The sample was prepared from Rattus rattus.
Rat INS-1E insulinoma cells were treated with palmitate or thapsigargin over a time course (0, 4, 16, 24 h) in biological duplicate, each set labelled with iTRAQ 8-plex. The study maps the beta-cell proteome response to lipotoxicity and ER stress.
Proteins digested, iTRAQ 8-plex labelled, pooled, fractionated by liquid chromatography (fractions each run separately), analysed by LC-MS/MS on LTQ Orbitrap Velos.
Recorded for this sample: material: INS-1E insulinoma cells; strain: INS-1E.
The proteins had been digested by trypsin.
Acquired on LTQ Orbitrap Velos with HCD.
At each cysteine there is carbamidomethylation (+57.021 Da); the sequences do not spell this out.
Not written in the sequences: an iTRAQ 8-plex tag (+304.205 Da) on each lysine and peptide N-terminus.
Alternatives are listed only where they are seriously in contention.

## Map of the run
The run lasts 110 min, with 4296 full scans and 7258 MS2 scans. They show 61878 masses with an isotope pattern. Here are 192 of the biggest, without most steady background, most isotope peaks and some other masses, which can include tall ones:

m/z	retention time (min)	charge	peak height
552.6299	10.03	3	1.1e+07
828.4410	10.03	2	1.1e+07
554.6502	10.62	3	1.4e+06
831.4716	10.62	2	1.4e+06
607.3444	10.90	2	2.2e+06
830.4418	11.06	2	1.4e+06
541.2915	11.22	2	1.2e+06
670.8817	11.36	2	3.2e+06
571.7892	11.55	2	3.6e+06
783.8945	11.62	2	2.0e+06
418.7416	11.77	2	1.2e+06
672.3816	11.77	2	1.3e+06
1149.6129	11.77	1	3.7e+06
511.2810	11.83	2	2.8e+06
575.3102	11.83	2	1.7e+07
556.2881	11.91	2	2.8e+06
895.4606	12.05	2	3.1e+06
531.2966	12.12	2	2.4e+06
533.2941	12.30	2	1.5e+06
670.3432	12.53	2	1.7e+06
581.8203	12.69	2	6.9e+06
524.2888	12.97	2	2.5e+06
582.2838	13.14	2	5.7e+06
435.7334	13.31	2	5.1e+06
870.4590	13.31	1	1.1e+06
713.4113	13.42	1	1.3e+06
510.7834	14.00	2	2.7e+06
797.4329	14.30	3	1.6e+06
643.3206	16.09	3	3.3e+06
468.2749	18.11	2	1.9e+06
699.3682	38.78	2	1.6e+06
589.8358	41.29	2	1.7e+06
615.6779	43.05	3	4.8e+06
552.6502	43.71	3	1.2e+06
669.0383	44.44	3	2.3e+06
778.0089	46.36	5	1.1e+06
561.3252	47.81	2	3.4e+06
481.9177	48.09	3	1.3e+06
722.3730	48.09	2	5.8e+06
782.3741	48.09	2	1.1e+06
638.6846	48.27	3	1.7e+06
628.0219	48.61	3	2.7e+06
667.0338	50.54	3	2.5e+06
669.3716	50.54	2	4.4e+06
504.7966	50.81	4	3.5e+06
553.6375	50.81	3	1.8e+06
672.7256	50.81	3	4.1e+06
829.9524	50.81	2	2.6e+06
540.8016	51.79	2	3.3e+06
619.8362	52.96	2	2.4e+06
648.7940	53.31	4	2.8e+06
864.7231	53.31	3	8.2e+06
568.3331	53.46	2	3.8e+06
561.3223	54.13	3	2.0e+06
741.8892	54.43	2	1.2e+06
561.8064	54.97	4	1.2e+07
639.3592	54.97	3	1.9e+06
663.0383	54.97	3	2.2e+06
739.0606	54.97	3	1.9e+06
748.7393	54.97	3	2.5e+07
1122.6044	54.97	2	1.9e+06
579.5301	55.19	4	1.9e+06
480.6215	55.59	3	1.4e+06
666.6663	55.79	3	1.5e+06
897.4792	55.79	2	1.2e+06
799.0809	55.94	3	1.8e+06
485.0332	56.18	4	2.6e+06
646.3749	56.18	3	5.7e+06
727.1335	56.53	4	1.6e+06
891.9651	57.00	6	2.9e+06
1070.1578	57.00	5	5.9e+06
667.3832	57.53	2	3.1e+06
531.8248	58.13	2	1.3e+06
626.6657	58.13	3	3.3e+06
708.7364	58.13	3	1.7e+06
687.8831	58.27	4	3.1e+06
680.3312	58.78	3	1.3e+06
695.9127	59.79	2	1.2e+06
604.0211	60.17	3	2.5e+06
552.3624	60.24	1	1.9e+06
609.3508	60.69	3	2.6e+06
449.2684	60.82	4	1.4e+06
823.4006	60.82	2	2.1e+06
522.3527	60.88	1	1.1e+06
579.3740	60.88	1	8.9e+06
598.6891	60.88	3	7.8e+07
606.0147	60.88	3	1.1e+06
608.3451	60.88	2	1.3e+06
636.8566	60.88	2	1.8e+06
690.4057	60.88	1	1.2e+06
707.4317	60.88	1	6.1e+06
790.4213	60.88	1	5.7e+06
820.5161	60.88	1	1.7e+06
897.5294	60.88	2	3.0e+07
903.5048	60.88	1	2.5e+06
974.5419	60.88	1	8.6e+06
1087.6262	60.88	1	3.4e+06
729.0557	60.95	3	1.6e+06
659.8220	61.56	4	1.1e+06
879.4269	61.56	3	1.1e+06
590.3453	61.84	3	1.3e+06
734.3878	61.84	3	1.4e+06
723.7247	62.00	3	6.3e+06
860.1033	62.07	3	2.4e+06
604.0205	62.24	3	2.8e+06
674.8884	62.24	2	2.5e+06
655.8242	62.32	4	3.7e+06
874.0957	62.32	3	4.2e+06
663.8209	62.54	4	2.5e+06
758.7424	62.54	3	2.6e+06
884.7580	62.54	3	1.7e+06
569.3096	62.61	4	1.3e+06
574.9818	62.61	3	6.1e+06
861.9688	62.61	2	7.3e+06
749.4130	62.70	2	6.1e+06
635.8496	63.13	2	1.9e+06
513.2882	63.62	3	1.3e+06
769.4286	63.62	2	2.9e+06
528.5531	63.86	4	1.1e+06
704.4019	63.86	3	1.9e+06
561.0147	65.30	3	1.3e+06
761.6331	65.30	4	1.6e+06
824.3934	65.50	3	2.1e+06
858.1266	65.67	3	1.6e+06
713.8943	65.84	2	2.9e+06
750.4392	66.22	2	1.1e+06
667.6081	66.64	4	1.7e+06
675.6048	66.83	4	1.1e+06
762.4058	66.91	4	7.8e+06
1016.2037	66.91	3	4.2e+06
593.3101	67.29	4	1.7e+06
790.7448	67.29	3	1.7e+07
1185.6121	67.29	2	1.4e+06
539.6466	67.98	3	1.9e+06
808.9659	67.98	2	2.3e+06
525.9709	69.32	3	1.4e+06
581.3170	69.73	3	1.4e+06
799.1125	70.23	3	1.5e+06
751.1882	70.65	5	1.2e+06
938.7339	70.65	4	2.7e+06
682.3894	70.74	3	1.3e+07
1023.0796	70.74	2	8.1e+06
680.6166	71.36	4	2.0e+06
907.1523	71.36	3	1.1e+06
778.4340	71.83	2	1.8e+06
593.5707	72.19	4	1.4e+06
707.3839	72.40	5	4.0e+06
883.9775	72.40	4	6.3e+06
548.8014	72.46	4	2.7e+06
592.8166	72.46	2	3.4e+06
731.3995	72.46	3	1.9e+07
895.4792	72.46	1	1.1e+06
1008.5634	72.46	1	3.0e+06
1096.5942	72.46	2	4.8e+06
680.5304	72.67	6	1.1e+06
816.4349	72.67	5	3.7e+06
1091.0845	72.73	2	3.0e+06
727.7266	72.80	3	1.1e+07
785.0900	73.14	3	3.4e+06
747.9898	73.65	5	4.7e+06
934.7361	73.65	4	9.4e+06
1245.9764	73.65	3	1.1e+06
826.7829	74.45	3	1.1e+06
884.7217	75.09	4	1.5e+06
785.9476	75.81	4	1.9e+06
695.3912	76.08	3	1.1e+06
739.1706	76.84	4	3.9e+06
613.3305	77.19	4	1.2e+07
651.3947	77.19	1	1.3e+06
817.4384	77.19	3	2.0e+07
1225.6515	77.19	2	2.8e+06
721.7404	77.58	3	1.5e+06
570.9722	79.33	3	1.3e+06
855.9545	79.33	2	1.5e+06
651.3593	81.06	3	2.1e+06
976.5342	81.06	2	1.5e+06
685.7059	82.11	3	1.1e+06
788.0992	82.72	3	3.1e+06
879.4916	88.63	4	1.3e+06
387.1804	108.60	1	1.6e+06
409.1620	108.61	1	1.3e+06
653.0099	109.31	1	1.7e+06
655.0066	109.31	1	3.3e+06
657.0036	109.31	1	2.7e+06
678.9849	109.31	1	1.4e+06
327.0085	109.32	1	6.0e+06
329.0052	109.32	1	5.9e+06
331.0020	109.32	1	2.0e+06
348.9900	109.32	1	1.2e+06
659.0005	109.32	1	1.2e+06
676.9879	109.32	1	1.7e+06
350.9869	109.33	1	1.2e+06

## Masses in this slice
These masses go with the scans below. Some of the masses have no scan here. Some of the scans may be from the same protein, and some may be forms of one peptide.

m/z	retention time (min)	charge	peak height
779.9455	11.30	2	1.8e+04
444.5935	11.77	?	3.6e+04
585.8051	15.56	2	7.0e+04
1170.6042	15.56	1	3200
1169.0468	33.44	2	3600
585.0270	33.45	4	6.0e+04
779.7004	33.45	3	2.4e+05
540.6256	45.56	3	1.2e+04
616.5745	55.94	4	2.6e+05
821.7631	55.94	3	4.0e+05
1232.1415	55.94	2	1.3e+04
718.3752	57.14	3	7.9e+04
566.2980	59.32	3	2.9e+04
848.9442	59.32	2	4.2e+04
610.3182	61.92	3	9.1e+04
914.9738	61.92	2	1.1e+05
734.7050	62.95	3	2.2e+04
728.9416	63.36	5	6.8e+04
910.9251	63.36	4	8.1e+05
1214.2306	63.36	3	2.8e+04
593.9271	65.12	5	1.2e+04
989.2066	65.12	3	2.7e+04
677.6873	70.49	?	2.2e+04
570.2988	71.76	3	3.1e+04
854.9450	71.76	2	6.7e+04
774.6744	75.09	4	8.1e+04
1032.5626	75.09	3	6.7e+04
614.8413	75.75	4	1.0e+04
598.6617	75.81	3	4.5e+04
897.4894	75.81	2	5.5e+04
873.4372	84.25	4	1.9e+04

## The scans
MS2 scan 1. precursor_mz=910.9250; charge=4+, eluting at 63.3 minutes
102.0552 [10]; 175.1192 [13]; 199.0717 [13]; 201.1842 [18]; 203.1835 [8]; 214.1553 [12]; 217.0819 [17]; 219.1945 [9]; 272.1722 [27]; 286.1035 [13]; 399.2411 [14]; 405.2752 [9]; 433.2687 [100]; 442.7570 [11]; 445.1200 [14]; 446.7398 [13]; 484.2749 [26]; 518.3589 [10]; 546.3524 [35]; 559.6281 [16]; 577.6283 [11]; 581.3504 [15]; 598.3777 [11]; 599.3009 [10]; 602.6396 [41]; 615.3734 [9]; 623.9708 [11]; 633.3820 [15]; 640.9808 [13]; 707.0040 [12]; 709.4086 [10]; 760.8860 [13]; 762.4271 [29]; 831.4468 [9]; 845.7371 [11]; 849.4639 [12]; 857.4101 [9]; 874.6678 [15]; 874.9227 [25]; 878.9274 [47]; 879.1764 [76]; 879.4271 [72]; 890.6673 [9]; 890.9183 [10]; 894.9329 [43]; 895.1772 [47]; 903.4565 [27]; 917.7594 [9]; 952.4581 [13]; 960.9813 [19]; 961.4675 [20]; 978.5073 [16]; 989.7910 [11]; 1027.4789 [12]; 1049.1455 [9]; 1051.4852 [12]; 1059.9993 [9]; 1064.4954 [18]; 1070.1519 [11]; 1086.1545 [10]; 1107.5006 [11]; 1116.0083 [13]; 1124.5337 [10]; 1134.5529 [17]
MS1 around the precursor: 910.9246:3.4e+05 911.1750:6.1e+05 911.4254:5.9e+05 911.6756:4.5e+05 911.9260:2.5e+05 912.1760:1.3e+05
Shortlist:
1. QLSESESSLEM[Oxidation]DDERYFNEM[Oxidation]SAQGLRPR (0.90)
Interpreted peaks:
y1: 175.1192
y2: 272.1722
y5: 598.3777
y7(2+): 399.2411
y8(2+): 442.7570
y15(3+): 623.9708
y27(3+): 1070.1519
b1: 433.2687
b2: 546.3524
b3: 633.3820
b4: 762.4271
b5: 849.4639
b6: 978.5073
y5-NH3: 581.3504
y6-NH3: 709.4086
b3-H2O: 615.3734
b5-H2O: 831.4468
b6-NH3: 961.4675
b8-H2O: 1134.5529
a1: 405.2752
a2: 518.3589
precursor-CH4SO(4+): 894.9329
immonium E: 102.0552
precursor-CH4SO(4+) M+1: 895.1772

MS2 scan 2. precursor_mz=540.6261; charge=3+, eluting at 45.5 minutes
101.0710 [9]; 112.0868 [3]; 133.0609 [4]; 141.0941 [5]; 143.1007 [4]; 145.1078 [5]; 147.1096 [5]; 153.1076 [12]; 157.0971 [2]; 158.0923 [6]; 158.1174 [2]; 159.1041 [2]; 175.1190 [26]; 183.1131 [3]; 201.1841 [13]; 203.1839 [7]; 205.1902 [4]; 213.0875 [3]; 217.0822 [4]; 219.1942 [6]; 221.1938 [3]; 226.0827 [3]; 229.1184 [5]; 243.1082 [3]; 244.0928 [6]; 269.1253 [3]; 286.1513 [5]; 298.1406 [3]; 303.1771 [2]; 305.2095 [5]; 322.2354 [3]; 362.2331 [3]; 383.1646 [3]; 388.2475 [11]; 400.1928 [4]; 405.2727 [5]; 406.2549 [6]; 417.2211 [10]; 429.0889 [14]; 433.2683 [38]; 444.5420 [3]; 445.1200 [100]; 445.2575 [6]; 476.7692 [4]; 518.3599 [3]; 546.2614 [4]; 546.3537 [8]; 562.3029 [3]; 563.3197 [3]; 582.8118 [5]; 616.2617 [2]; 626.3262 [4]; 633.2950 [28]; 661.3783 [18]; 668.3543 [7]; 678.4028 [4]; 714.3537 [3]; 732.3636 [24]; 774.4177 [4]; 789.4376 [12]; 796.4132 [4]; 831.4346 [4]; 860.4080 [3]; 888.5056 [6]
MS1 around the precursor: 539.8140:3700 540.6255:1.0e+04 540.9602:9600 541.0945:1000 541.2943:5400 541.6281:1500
Shortlist:
1. QLDQVVSENQR (0.99)
Interpreted peaks:
y1: 175.1190
y2: 303.1771
y3: 417.2211
y4: 546.2614
y5: 633.2950
y6: 732.3636
y7: 831.4346
b1: 433.2683
b2: 546.3537
b3: 661.3783
b4: 789.4376
b5: 888.5056
y1-NH3: 158.0923
y2-NH3: 286.1513
y3-NH3: 400.1928
y5-NH3: 616.2617
y6-H2O: 714.3537
a1: 405.2727
a2: 518.3599
immonium Q: 101.0710
immonium R-NH3: 112.0868
cleaved tag: 305.2095

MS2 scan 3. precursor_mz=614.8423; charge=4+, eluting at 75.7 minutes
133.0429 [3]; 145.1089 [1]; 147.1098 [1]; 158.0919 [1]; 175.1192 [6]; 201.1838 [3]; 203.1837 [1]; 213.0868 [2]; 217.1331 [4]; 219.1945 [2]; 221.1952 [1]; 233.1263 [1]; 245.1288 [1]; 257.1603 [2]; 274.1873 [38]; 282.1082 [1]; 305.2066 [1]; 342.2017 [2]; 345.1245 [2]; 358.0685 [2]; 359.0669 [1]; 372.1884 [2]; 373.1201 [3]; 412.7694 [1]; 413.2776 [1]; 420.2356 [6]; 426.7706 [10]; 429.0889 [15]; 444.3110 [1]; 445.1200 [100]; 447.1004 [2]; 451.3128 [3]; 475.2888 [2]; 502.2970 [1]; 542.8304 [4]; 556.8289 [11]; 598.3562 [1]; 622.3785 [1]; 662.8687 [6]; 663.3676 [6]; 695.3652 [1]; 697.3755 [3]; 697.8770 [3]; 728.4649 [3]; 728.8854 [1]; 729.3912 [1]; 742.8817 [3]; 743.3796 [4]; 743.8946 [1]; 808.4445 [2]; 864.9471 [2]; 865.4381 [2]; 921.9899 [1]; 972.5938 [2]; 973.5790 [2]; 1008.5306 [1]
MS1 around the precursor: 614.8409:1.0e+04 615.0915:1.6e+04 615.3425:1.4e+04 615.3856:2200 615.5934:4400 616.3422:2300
Shortlist:
1. DKPYPDCPFLLLDVR (0.99)
Interpreted peaks:
y1: 175.1192
y2: 274.1873
y4: 502.2970
y6: 728.4649
y8: 972.5938
b1: 420.2356
b2(2+): 426.7706
b3(2+): 475.2888
b4(2+): 556.8289
b6(2+): 662.8687
b7(2+): 742.8817
b9(2+): 864.9471
y1-NH3: 158.0919
y2-NH3: 257.1603
y3-NH3: 372.1884
y5-NH3: 598.3562
int LLD: 342.2017
int PDC: 373.1201
immonium C(cam): 133.0429
cleaved tag: 305.2066
b6(2+) M+1: 663.3676
b7(2+) M+1: 743.3796
b9(2+) M+1: 865.4381

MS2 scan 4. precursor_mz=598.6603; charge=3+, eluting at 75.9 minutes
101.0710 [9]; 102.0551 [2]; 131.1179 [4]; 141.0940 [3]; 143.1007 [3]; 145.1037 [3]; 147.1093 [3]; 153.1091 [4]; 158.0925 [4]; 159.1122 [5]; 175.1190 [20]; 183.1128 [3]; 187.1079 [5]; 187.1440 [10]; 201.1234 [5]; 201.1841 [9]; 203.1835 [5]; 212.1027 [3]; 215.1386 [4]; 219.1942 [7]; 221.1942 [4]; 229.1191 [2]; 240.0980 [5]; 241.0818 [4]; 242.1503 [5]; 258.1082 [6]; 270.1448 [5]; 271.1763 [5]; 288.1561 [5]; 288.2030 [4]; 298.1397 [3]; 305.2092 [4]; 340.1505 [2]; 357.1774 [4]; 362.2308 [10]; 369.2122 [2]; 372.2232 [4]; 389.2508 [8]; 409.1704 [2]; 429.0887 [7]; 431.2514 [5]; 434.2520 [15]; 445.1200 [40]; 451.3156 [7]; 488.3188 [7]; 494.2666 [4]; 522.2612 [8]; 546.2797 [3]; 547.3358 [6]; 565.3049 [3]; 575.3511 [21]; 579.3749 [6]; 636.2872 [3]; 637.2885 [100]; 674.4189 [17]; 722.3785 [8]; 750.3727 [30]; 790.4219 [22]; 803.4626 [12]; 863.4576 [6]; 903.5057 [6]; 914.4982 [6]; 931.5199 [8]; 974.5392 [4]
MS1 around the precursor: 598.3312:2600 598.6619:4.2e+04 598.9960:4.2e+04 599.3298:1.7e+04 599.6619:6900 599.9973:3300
Shortlist:
1. GCDLLQEVSVTIR (0.99)
Interpreted peaks:
y1: 175.1190
y2: 288.2030
y3: 389.2508
y4: 488.3188
y5: 575.3511
y6: 674.4189
y7: 803.4626
y8: 931.5199
b1: 362.2308
b2: 522.2612
b3: 637.2885
b4: 750.3727
b5: 863.4576
y1-NH3: 158.0925
y2-NH3: 271.1763
y3-NH3: 372.2232
y8-NH3: 914.4982
a2: 494.2666
a4: 722.3785
int VS-CO: 159.1122
int VT-H2O: 183.1128
int VS: 187.1079
int TI-CO: 187.1440
int VT: 201.1234
int TI: 215.1386
int DL: 229.1191
int QE-H2O: 240.0980
int LQ: 242.1503
int QE: 258.1082
int SVT-H2O: 270.1448
int SVT: 288.1561
int QEV: 357.1774
immonium Q: 101.0710
immonium E: 102.0551
cleaved tag: 305.2092

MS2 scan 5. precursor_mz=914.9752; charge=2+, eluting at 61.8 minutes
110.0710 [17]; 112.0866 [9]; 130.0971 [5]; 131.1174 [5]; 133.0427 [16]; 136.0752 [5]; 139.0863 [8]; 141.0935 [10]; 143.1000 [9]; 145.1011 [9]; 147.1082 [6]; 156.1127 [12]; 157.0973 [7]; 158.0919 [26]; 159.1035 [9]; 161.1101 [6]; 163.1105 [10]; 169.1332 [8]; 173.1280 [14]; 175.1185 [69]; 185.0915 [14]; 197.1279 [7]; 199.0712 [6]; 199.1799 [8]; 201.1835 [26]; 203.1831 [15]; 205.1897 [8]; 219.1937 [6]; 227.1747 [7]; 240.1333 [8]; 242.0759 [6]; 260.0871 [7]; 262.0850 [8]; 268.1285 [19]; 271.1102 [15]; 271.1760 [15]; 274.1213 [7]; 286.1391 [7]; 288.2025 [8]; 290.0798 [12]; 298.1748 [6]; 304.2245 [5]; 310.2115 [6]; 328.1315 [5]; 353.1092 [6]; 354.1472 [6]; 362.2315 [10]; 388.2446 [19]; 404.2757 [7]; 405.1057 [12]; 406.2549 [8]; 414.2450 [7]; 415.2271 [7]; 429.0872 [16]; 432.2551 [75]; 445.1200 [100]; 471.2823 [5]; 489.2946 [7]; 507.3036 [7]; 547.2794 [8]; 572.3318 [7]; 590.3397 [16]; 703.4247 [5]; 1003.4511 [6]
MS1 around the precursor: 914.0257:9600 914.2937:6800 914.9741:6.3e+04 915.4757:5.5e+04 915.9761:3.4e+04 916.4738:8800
Shortlist:
1. TTM[Oxidation]ILLCEDGSLR (0.99)
Interpreted peaks:
y1: 175.1185
y2: 288.2025
y4: 432.2551
y5: 547.2794
b1: 406.2549
b2: 507.3036
y1-NH3: 158.0919
y2-NH3: 271.1760
y4-H2O: 414.2450
y4-NH3: 415.2271
b2-H2O: 489.2946
b3-CH4SO: 590.3397
b4-CH4SO: 703.4247
int DGS-H2O: 242.0759
int DGS: 260.0871
int CED: 405.1057
immonium R-NH3: 112.0866
immonium C(cam): 133.0427

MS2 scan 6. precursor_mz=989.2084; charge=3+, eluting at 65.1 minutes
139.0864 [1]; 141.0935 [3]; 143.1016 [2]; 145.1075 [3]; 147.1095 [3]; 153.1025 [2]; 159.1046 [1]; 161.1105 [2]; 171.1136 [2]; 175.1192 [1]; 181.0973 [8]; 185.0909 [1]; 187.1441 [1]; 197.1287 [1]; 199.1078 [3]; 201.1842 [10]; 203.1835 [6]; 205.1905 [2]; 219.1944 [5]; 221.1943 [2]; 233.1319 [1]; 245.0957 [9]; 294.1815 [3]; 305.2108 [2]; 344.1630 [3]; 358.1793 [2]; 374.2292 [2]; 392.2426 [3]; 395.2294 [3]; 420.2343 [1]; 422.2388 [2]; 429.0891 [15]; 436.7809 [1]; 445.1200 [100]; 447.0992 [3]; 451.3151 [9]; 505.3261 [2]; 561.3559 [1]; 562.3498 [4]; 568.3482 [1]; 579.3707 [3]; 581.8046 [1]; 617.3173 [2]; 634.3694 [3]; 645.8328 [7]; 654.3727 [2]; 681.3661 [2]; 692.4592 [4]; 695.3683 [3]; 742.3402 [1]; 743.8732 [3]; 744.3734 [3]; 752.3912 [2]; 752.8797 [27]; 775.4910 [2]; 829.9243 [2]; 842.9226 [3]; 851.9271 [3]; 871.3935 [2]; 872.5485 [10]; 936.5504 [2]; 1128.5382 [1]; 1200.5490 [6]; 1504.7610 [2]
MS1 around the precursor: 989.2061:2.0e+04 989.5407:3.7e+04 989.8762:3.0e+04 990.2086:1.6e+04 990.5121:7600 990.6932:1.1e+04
Shortlist:
1. SLEERENAGVDPTLTIPM[Oxidation]IQK (0.99)
Interpreted peaks:
y1: 451.3151
y2: 579.3707
y3: 692.4592
y5: 936.5504
b1: 392.2426
b2: 505.3261
b3: 634.3694
b7(2+): 581.8046
b8(2+): 617.3173
b9(2+): 645.8328
b10(2+): 695.3683
b11: 1504.7610
b11(2+): 752.8797
b13(2+): 851.9271
y2-NH3: 562.3498
y4-CH4SO: 775.4910
y5-CH4SO: 872.5485
b11-H2O(2+): 743.8732
b11-NH3(2+): 744.3734
b13-H2O(2+): 842.9226
int IPM[Oxidation]: 358.1793
cleaved tag: 305.2108

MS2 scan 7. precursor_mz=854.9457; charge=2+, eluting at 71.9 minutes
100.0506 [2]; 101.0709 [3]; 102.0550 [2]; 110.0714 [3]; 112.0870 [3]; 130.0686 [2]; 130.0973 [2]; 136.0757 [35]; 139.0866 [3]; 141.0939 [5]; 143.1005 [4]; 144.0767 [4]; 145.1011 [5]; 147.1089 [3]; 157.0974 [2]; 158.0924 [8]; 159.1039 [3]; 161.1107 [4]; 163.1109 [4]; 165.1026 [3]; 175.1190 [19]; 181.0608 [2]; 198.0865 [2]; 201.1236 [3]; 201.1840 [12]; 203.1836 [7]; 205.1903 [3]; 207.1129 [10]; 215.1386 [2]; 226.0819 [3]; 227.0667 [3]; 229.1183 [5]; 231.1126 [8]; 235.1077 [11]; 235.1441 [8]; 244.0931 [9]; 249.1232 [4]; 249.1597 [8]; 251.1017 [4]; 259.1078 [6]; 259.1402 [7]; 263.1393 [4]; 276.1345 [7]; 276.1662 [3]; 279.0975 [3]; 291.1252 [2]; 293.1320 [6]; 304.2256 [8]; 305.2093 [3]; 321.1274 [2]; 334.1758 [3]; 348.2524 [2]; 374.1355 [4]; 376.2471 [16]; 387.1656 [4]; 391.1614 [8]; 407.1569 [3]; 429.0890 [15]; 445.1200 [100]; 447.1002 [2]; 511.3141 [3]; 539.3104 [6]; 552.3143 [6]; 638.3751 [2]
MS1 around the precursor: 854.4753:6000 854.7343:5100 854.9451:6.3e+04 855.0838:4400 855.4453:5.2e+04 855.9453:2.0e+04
Shortlist:
1. AYVEFQDYITR (0.99)
Interpreted peaks:
y1: 175.1190
y2: 276.1662
y4: 552.3143
y5(2+): 334.1758
b1: 376.2471
b2: 539.3104
b3: 638.3751
y1-NH3: 158.0924
y2-NH3: 259.1402
a1: 348.2524
a2: 511.3141
int FQD: 391.1614
int QDY: 407.1569
immonium Q: 101.0709
immonium E: 102.0550
immonium R-NH3: 112.0870
immonium Y: 136.0757
cleaved tag: 305.2093

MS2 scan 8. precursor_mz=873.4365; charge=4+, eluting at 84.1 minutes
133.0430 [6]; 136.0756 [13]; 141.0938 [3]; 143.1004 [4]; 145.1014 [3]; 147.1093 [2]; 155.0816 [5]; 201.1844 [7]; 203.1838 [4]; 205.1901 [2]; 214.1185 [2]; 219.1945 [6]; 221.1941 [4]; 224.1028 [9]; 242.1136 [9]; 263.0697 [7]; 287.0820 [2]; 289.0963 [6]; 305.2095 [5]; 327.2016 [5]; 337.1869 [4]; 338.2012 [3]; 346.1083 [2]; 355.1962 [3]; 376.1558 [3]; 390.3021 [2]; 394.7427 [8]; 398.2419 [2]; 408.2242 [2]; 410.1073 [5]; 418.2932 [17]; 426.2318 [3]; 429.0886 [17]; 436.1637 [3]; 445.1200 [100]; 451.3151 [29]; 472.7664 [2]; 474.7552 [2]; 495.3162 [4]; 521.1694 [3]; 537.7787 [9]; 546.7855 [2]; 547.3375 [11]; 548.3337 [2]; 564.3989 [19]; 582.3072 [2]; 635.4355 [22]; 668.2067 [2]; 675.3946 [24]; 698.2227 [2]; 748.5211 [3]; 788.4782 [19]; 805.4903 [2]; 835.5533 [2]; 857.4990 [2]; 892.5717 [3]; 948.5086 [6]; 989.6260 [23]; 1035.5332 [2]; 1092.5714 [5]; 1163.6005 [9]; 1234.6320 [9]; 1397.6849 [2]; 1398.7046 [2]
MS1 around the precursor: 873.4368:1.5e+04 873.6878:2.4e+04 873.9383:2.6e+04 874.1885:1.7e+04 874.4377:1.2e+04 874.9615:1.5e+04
Shortlist:
1. IEQLCSGAAYCQFM[Oxidation]DM[Oxidation]LFPGSIALK (0.99)
Interpreted peaks:
y1: 451.3151
y2: 564.3989
y3: 635.4355
y4: 748.5211
y5: 835.5533
y6: 892.5717
y7: 989.6260
y7(2+): 495.3162
b1: 418.2932
b2: 547.3375
b3: 675.3946
b4: 788.4782
b5: 948.5086
b6: 1035.5332
b7: 1092.5714
b8: 1163.6005
b9: 1234.6320
b10: 1397.6849
a1: 390.3021
int PG: 155.0816
int PGS-H2O: 224.1028
int PGS: 242.1136
int M[Oxidation]D: 263.0697
int CQ: 289.0963
int PGSI: 355.1962
int DM[Oxidation]L: 376.1558
int M[Oxidation]DM[Oxidation]: 410.1073
int PGSIA: 426.2318
int CQF: 436.1637
immonium C(cam): 133.0430
immonium Y: 136.0756
cleaved tag: 305.2095
b2 M+1: 548.3337
b10 M+1: 1398.7046

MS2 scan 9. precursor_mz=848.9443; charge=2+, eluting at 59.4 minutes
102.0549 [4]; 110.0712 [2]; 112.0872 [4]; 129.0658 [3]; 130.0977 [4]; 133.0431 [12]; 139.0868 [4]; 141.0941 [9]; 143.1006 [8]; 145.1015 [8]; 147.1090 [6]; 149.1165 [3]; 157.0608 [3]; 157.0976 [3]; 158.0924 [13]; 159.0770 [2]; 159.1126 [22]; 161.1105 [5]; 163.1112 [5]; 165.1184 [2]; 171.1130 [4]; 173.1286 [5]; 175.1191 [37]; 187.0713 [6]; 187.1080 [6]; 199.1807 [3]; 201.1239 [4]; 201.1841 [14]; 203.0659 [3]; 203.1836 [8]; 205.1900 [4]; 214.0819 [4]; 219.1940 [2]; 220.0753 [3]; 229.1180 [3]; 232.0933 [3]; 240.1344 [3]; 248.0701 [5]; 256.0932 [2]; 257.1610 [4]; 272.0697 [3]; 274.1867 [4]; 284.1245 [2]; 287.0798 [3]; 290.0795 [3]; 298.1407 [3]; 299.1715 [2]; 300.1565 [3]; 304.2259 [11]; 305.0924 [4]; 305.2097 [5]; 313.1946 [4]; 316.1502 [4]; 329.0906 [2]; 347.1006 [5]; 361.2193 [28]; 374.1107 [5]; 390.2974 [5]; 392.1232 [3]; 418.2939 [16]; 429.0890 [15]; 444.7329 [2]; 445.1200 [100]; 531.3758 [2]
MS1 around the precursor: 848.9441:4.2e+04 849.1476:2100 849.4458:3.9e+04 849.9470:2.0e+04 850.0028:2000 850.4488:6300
Shortlist:
1. LLGECSGSIDSVR (0.90)
Interpreted peaks:
y1: 175.1191
y2: 274.1867
y3: 361.2193
b1: 418.2939
b2: 531.3758
y1-NH3: 158.0924
y2-NH3: 257.1610
a1: 390.2974
int SGS-H2O: 214.0819
int SGS: 232.0933
int CSG-H2O: 287.0798
int SID-H2O: 298.1407
int LGE: 300.1565
int CSG: 305.0924
int SID: 316.1502
int GEC-H2O: 329.0906
int GEC: 347.1006
int CSGS: 392.1232
immonium E: 102.0549
immonium R-NH3: 112.0872
immonium C(cam): 133.0431
cleaved tag: 305.2097

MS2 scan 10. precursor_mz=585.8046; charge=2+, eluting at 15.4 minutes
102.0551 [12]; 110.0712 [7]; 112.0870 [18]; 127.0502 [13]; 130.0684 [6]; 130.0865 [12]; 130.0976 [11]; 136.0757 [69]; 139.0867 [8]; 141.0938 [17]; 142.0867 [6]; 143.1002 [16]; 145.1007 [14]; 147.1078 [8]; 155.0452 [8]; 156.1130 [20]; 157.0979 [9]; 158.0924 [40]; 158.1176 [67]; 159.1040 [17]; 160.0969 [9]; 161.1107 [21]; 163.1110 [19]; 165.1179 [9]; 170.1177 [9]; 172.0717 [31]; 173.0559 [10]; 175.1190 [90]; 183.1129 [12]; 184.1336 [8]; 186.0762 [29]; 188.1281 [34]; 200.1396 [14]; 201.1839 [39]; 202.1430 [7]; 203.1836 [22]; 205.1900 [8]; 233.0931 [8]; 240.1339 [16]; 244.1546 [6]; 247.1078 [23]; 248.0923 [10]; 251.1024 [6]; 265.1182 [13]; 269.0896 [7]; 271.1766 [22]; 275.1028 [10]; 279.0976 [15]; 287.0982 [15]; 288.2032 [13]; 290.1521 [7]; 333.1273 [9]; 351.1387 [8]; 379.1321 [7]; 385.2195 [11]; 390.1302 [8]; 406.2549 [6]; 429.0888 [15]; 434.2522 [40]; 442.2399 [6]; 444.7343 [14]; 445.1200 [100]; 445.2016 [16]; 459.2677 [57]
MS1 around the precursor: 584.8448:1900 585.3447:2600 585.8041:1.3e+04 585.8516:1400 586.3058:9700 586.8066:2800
Shortlist:
1. EYDGNIR (0.99)
Interpreted peaks:
y1: 175.1190
y2: 288.2032
y4: 459.2677
b1: 434.2522
y1-NH3: 158.0924
y2-NH3: 271.1766
y3-NH3: 385.2195
y4-NH3: 442.2399
a1: 406.2549
int DGN: 287.0982
immonium E: 102.0551
immonium R-NH3: 112.0870
immonium Y: 136.0757

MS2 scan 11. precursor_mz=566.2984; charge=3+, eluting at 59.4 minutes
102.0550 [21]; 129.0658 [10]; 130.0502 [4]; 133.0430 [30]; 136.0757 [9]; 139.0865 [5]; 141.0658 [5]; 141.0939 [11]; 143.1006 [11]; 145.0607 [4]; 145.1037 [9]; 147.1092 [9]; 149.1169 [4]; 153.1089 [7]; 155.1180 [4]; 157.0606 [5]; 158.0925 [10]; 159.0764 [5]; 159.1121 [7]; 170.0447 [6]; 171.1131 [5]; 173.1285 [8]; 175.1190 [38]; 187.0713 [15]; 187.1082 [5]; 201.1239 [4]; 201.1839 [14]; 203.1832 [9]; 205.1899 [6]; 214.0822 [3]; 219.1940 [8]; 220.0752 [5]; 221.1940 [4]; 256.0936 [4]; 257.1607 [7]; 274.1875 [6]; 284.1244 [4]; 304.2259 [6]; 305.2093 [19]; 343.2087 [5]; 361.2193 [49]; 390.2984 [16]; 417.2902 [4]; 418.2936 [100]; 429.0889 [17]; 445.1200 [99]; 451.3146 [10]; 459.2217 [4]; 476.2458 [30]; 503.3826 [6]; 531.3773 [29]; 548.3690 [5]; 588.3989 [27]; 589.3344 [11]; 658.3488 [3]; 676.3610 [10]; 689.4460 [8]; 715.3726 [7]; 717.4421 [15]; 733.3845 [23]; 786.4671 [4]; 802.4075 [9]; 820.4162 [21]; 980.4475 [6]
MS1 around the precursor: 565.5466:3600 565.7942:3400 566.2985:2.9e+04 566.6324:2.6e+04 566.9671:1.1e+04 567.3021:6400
The same neutral mass as scan 9, in a different charge state and at about the same time. Recurring here: that scan's b1, b2, y1, y2 and y3.
Shortlist:
1. LLGECSGSIDSVR (0.99)
Interpreted peaks:
y1: 175.1190
y2: 274.1875
y3: 361.2193
y4: 476.2458
y5: 589.3344
y6: 676.3610
y7: 733.3845
y8: 820.4162
y9: 980.4475
b1: 418.2936
b2: 531.3773
b3: 588.3989
b4: 717.4421
y1-NH3: 158.0925
y2-NH3: 257.1607
y3-H2O: 343.2087
y4-NH3: 459.2217
y6-H2O: 658.3488
y7-H2O: 715.3726
y8-H2O: 802.4075
a1: 390.2984
a2: 503.3826
a4: 689.4460
int SG: 145.0607
int GE-CO: 159.0764
int SV-CO: 159.1121
int LG: 171.1131
int SI-CO: 173.1285
int GE: 187.0713
int SV: 187.1082
int SI: 201.1239
immonium E: 102.0550
immonium C(cam): 133.0430
cleaved tag: 305.2093

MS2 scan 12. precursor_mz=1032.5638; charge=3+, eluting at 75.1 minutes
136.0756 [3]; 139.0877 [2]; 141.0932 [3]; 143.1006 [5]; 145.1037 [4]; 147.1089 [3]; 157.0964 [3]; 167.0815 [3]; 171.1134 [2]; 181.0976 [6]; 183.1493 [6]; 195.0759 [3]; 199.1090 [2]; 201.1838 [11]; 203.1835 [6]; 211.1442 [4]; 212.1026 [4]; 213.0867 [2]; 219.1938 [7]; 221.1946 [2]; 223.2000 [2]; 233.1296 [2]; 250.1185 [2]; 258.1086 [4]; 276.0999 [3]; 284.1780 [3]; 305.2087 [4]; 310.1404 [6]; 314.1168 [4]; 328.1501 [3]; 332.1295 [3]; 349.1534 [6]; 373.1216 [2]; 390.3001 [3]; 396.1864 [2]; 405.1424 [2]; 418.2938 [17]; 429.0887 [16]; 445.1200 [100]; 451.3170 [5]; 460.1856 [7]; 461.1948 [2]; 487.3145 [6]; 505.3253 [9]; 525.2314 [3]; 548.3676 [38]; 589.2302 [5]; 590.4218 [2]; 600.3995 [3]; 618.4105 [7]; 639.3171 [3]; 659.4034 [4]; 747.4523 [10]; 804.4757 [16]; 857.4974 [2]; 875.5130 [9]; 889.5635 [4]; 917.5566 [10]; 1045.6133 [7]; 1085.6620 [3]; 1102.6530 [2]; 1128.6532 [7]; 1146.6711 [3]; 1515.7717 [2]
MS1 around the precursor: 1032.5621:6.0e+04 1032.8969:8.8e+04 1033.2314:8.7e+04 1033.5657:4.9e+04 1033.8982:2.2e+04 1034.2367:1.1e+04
Shortlist:
1. LSLEGLQTLPSM[Oxidation]QEYPLPTEPK (0.99)
Interpreted peaks:
y1: 451.3170
y2: 548.3676
y5: 875.5130
y7: 1085.6620
b1: 418.2938
b2: 505.3253
b3: 618.4105
b4: 747.4523
b5: 804.4757
b6: 917.5566
b7: 1045.6133
b8: 1146.6711
y3-H2O: 659.4034
y5-H2O: 857.4974
b2-H2O: 487.3145
b3-H2O: 600.3995
b8-H2O: 1128.6532
a1: 390.3001
a3: 590.4218
a6: 889.5635
int PTE-H2O: 310.1404
int PSM[Oxidation]-H2O: 314.1168
int PTE: 328.1501
int PSM[Oxidation]: 332.1295
int M[Oxidation]QE: 405.1424
int PSM[Oxidation]Q: 460.1856
int PSM[Oxidation]QE: 589.2302
immonium Y: 136.0756
cleaved tag: 305.2087
int PSM[Oxidation]Q M+1: 461.1948

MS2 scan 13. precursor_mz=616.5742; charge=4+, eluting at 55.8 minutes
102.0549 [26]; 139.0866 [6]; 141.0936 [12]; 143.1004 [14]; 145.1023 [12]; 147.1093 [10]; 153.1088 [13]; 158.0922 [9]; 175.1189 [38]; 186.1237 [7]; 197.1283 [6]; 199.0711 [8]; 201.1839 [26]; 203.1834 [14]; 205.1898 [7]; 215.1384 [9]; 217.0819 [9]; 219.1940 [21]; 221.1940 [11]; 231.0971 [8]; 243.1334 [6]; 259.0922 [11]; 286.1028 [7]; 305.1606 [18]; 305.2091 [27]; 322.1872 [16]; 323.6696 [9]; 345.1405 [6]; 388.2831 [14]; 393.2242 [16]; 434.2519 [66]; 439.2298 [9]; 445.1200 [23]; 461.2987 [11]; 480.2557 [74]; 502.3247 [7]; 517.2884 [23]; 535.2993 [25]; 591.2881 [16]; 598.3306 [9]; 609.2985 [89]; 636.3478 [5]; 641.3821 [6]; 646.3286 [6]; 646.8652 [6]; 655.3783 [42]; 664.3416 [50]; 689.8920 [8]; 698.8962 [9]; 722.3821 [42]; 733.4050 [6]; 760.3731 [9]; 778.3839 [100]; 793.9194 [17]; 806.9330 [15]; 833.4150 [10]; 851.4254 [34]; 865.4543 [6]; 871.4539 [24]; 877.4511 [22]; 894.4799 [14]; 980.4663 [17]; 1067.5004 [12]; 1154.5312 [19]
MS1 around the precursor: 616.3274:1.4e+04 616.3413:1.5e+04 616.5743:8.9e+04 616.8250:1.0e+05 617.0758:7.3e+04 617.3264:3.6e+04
Shortlist:
1. ETENVKSSEEIESAFR (0.99)
Interpreted peaks:
y1: 175.1189
y2: 322.1872
y3: 393.2242
y4: 480.2557
y5: 609.2985
y6: 722.3821
y7: 851.4254
y8: 980.4663
y9: 1067.5004
y10: 1154.5312
y11(2+): 793.9194
b1: 434.2519
b2: 535.2993
b3: 664.3416
b4: 778.3839
b5: 877.4511
b6(2+): 655.3783
b7(2+): 698.8962
b9(2+): 806.9330
b10(2+): 871.4539
y1-NH3: 158.0922
y5-H2O: 591.2881
y7-H2O: 833.4150
b2-H2O: 517.2884
b3-H2O: 646.3286
b4-H2O: 760.3731
b6-NH3(2+): 646.8652
b7-H2O(2+): 689.8920
b8-H2O(2+): 733.4050
a3: 636.3478
int SE-H2O: 199.0711
int EI-CO: 215.1384
int SE: 217.0819
int TE: 231.0971
int EI: 243.1334
int EE: 259.0922
int TEN: 345.1405
immonium E: 102.0549
cleaved tag: 305.2091

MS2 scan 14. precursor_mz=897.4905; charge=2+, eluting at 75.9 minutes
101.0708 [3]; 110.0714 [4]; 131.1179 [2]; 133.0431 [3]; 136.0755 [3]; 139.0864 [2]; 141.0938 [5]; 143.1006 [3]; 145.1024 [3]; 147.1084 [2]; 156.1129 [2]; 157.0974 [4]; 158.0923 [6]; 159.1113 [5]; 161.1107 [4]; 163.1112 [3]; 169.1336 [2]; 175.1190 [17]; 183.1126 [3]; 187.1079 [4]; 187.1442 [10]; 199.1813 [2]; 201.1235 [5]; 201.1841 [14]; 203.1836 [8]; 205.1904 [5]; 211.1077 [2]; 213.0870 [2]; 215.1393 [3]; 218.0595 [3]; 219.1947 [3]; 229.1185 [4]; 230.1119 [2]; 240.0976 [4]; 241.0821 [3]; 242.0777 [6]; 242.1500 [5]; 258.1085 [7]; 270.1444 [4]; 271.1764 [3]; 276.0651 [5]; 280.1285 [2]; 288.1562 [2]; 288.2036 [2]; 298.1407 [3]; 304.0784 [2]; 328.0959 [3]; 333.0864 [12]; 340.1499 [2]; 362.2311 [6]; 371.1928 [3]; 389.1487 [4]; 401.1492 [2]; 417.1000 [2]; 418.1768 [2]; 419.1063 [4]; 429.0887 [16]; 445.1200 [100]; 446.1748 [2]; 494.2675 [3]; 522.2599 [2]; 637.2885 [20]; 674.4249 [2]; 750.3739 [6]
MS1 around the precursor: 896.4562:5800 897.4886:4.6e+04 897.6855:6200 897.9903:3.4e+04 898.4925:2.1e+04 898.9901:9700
Same neutral mass as scan 4, in a different charge state and at about the same time. Recurring here: that scan's b1, b2, b3, b4, y1, y2 and y6.
Shortlist:
1. GCDLLQEVSVTIR (0.99)
Interpreted peaks:
y1: 175.1190
y2: 288.2036
y6: 674.4249
b1: 362.2311
b2: 522.2599
b3: 637.2885
b4: 750.3739
y1-NH3: 158.0923
y2-NH3: 271.1764
a2: 494.2675
immonium Q: 101.0708
immonium C(cam): 133.0431

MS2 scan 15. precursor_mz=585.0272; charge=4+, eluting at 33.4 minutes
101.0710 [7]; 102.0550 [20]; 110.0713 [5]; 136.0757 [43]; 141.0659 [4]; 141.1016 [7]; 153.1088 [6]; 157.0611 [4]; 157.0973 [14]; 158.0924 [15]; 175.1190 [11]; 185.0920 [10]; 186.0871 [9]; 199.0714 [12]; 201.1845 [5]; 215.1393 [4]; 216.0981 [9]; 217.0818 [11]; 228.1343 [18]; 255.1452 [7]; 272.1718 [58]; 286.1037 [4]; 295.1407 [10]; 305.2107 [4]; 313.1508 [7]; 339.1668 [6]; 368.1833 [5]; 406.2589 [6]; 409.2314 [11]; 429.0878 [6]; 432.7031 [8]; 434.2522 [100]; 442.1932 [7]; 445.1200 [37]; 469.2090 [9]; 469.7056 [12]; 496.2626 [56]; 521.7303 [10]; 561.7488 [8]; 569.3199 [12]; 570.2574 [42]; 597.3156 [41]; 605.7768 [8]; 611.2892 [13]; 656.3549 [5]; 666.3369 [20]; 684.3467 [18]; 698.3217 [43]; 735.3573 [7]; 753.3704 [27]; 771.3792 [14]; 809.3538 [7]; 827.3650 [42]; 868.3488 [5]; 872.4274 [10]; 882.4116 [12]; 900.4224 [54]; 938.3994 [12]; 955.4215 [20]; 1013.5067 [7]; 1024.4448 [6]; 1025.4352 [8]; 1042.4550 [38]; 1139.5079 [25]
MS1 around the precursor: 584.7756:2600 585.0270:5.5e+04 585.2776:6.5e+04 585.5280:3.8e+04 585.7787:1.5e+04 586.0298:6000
Shortlist:
1. EYSSELNAPSQESDSHPR (0.99)
Interpreted peaks:
y1: 175.1190
y2: 272.1718
y3: 409.2314
y4: 496.2626
y5: 611.2892
y6: 698.3217
y7: 827.3650
y8: 955.4215
y9: 1042.4550
y9(2+): 521.7303
y10: 1139.5079
y10(2+): 570.2574
y11(2+): 605.7768
b1: 434.2522
b2: 597.3156
b3: 684.3467
b4: 771.3792
b5: 900.4224
b6: 1013.5067
y1-NH3: 158.0924
y2-NH3: 255.1452
y7-H2O: 809.3538
y8-NH3: 938.3994
y8-H2O(2+): 469.2090
y8-NH3(2+): 469.7056
y9-H2O: 1024.4448
y9-NH3: 1025.4352
y10-NH3(2+): 561.7488
b3-H2O: 666.3369
b4-H2O: 753.3704
b5-H2O: 882.4116
a1: 406.2589
a2: 569.3199
a3: 656.3549
a5: 872.4274
int PS-CO: 157.0973
int PS: 185.0920
int NA: 186.0871
int SE-H2O: 199.0714
int SQ: 216.0981
int SE: 217.0818
int LN: 228.1343
int PSQ-H2O: 295.1407
int PSQ: 313.1508
int PSQE: 442.1932
immonium Q: 101.0710
immonium E: 102.0550
immonium H: 110.0713
immonium Y: 136.0757
cleaved tag: 305.2107

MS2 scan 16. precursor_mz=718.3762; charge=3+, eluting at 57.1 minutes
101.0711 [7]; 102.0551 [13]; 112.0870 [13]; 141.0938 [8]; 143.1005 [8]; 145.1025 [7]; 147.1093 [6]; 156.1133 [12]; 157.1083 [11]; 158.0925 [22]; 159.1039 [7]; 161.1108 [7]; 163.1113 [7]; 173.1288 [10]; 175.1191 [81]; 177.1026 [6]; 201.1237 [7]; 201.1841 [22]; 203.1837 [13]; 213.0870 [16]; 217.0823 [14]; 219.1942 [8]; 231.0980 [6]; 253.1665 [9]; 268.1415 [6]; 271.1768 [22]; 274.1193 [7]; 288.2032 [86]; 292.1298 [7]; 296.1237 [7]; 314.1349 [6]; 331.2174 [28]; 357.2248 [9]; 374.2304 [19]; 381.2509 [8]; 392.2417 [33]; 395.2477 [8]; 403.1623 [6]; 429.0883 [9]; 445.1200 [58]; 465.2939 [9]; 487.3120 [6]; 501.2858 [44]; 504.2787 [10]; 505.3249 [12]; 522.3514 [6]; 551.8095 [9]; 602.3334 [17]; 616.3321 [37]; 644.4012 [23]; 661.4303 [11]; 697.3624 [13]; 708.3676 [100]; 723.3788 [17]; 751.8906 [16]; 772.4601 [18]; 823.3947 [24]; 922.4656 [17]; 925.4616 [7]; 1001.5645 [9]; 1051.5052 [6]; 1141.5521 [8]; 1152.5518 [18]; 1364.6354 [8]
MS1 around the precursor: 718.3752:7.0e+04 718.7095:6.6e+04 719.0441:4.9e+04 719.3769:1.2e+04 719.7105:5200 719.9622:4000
Shortlist:
1. SIRQPDTEVDGFSELR (0.99)
Interpreted peaks:
y1: 175.1191
y2: 288.2032
y4: 504.2787
y6: 708.3676
y7: 823.3947
y8: 922.4656
y9: 1051.5052
y10: 1152.5518
y12: 1364.6354
b1: 392.2417
b2: 505.3249
b3: 661.4303
b3(2+): 331.2174
b4(2+): 395.2477
b6: 1001.5645
b6(2+): 501.2858
b7(2+): 551.8095
b8(2+): 616.3321
b10(2+): 723.3788
b11(2+): 751.8906
y1-H2O: 157.1083
y1-NH3: 158.0925
y2-NH3: 271.1768
b2-H2O: 487.3120
b3-NH3: 644.4012
b4-NH3: 772.4601
int PD: 213.0870
int DT: 217.0823
int TE: 231.0980
int GFS-H2O: 274.1193
int GFS: 292.1298
int PDT-H2O: 296.1237
int PDT: 314.1349
immonium Q: 101.0711
immonium E: 102.0551
immonium R-NH3: 112.0870

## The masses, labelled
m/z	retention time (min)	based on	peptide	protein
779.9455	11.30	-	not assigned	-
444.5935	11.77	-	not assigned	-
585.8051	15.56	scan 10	EYDGNIR	Birc6
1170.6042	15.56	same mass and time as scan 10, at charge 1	EYDGNIR	Birc6
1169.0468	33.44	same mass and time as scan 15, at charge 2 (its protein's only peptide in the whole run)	EYSSELNAPSQESDSHPR	Rbm25 (rests on one peptide)
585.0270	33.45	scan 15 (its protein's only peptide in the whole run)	EYSSELNAPSQESDSHPR	Rbm25 (rests on one peptide)
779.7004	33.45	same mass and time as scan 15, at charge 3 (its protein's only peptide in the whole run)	EYSSELNAPSQESDSHPR	Rbm25 (rests on one peptide)
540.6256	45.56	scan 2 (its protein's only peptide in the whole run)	QLDQVVSENQR	Atf6 (rests on one peptide)
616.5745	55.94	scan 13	ETENVKSSEEIESAFR	Sptan1
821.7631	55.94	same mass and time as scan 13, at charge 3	ETENVKSSEEIESAFR	Sptan1
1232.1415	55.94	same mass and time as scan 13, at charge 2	ETENVKSSEEIESAFR	Sptan1
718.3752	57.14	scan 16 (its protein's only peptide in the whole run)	SIRQPDTEVDGFSELR	Parp1 (rests on one peptide)
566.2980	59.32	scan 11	LLGECSGSIDSVR	Syne1
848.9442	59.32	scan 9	LLGECSGSIDSVR	Syne1
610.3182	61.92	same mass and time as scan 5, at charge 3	TTM[Oxidation]ILLCEDGSLR	Ubr4
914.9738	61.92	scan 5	TTM[Oxidation]ILLCEDGSLR	Ubr4
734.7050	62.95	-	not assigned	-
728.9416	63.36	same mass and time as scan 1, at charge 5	QLSESESSLEM[Oxidation]DDERYFNEM[Oxidation]SAQGLRPR	Ccdc6
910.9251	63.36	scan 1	QLSESESSLEM[Oxidation]DDERYFNEM[Oxidation]SAQGLRPR	Ccdc6
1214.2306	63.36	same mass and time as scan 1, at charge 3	QLSESESSLEM[Oxidation]DDERYFNEM[Oxidation]SAQGLRPR	Ccdc6
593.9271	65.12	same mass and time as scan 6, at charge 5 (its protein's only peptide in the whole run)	SLEERENAGVDPTLTIPM[Oxidation]IQK	Gpkow (rests on one peptide)
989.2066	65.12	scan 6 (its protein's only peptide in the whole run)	SLEERENAGVDPTLTIPM[Oxidation]IQK	Gpkow (rests on one peptide)
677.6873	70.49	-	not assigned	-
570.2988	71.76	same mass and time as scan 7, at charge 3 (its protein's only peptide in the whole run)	AYVEFQDYITR	Nr2c1 (rests on one peptide)
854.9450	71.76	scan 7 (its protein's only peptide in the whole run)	AYVEFQDYITR	Nr2c1 (rests on one peptide)
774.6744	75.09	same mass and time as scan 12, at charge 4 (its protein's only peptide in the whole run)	LSLEGLQTLPSM[Oxidation]QEYPLPTEPK	Irs2 (rests on one peptide)
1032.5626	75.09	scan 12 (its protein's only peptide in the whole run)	LSLEGLQTLPSM[Oxidation]QEYPLPTEPK	Irs2 (rests on one peptide)
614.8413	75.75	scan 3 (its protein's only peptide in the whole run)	DKPYPDCPFLLLDVR	Cep41 (rests on one peptide)
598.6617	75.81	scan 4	GCDLLQEVSVTIR	Birc6
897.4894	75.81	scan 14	GCDLLQEVSVTIR	Birc6
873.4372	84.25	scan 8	IEQLCSGAAYCQFM[Oxidation]DM[Oxidation]LFPGSIALK	Mapre1

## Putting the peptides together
- Scans 4, 10 and 14: 2 peptides of Dual E2 ubiquitin-conjugating enzyme/E3 ubiquitin-protein ligase BIRC6 (Birc6, A0A0G2JZ53, Rattus norvegicus). These scans cover residues 1366-1378 and 4818-4824 of its 4949 residues.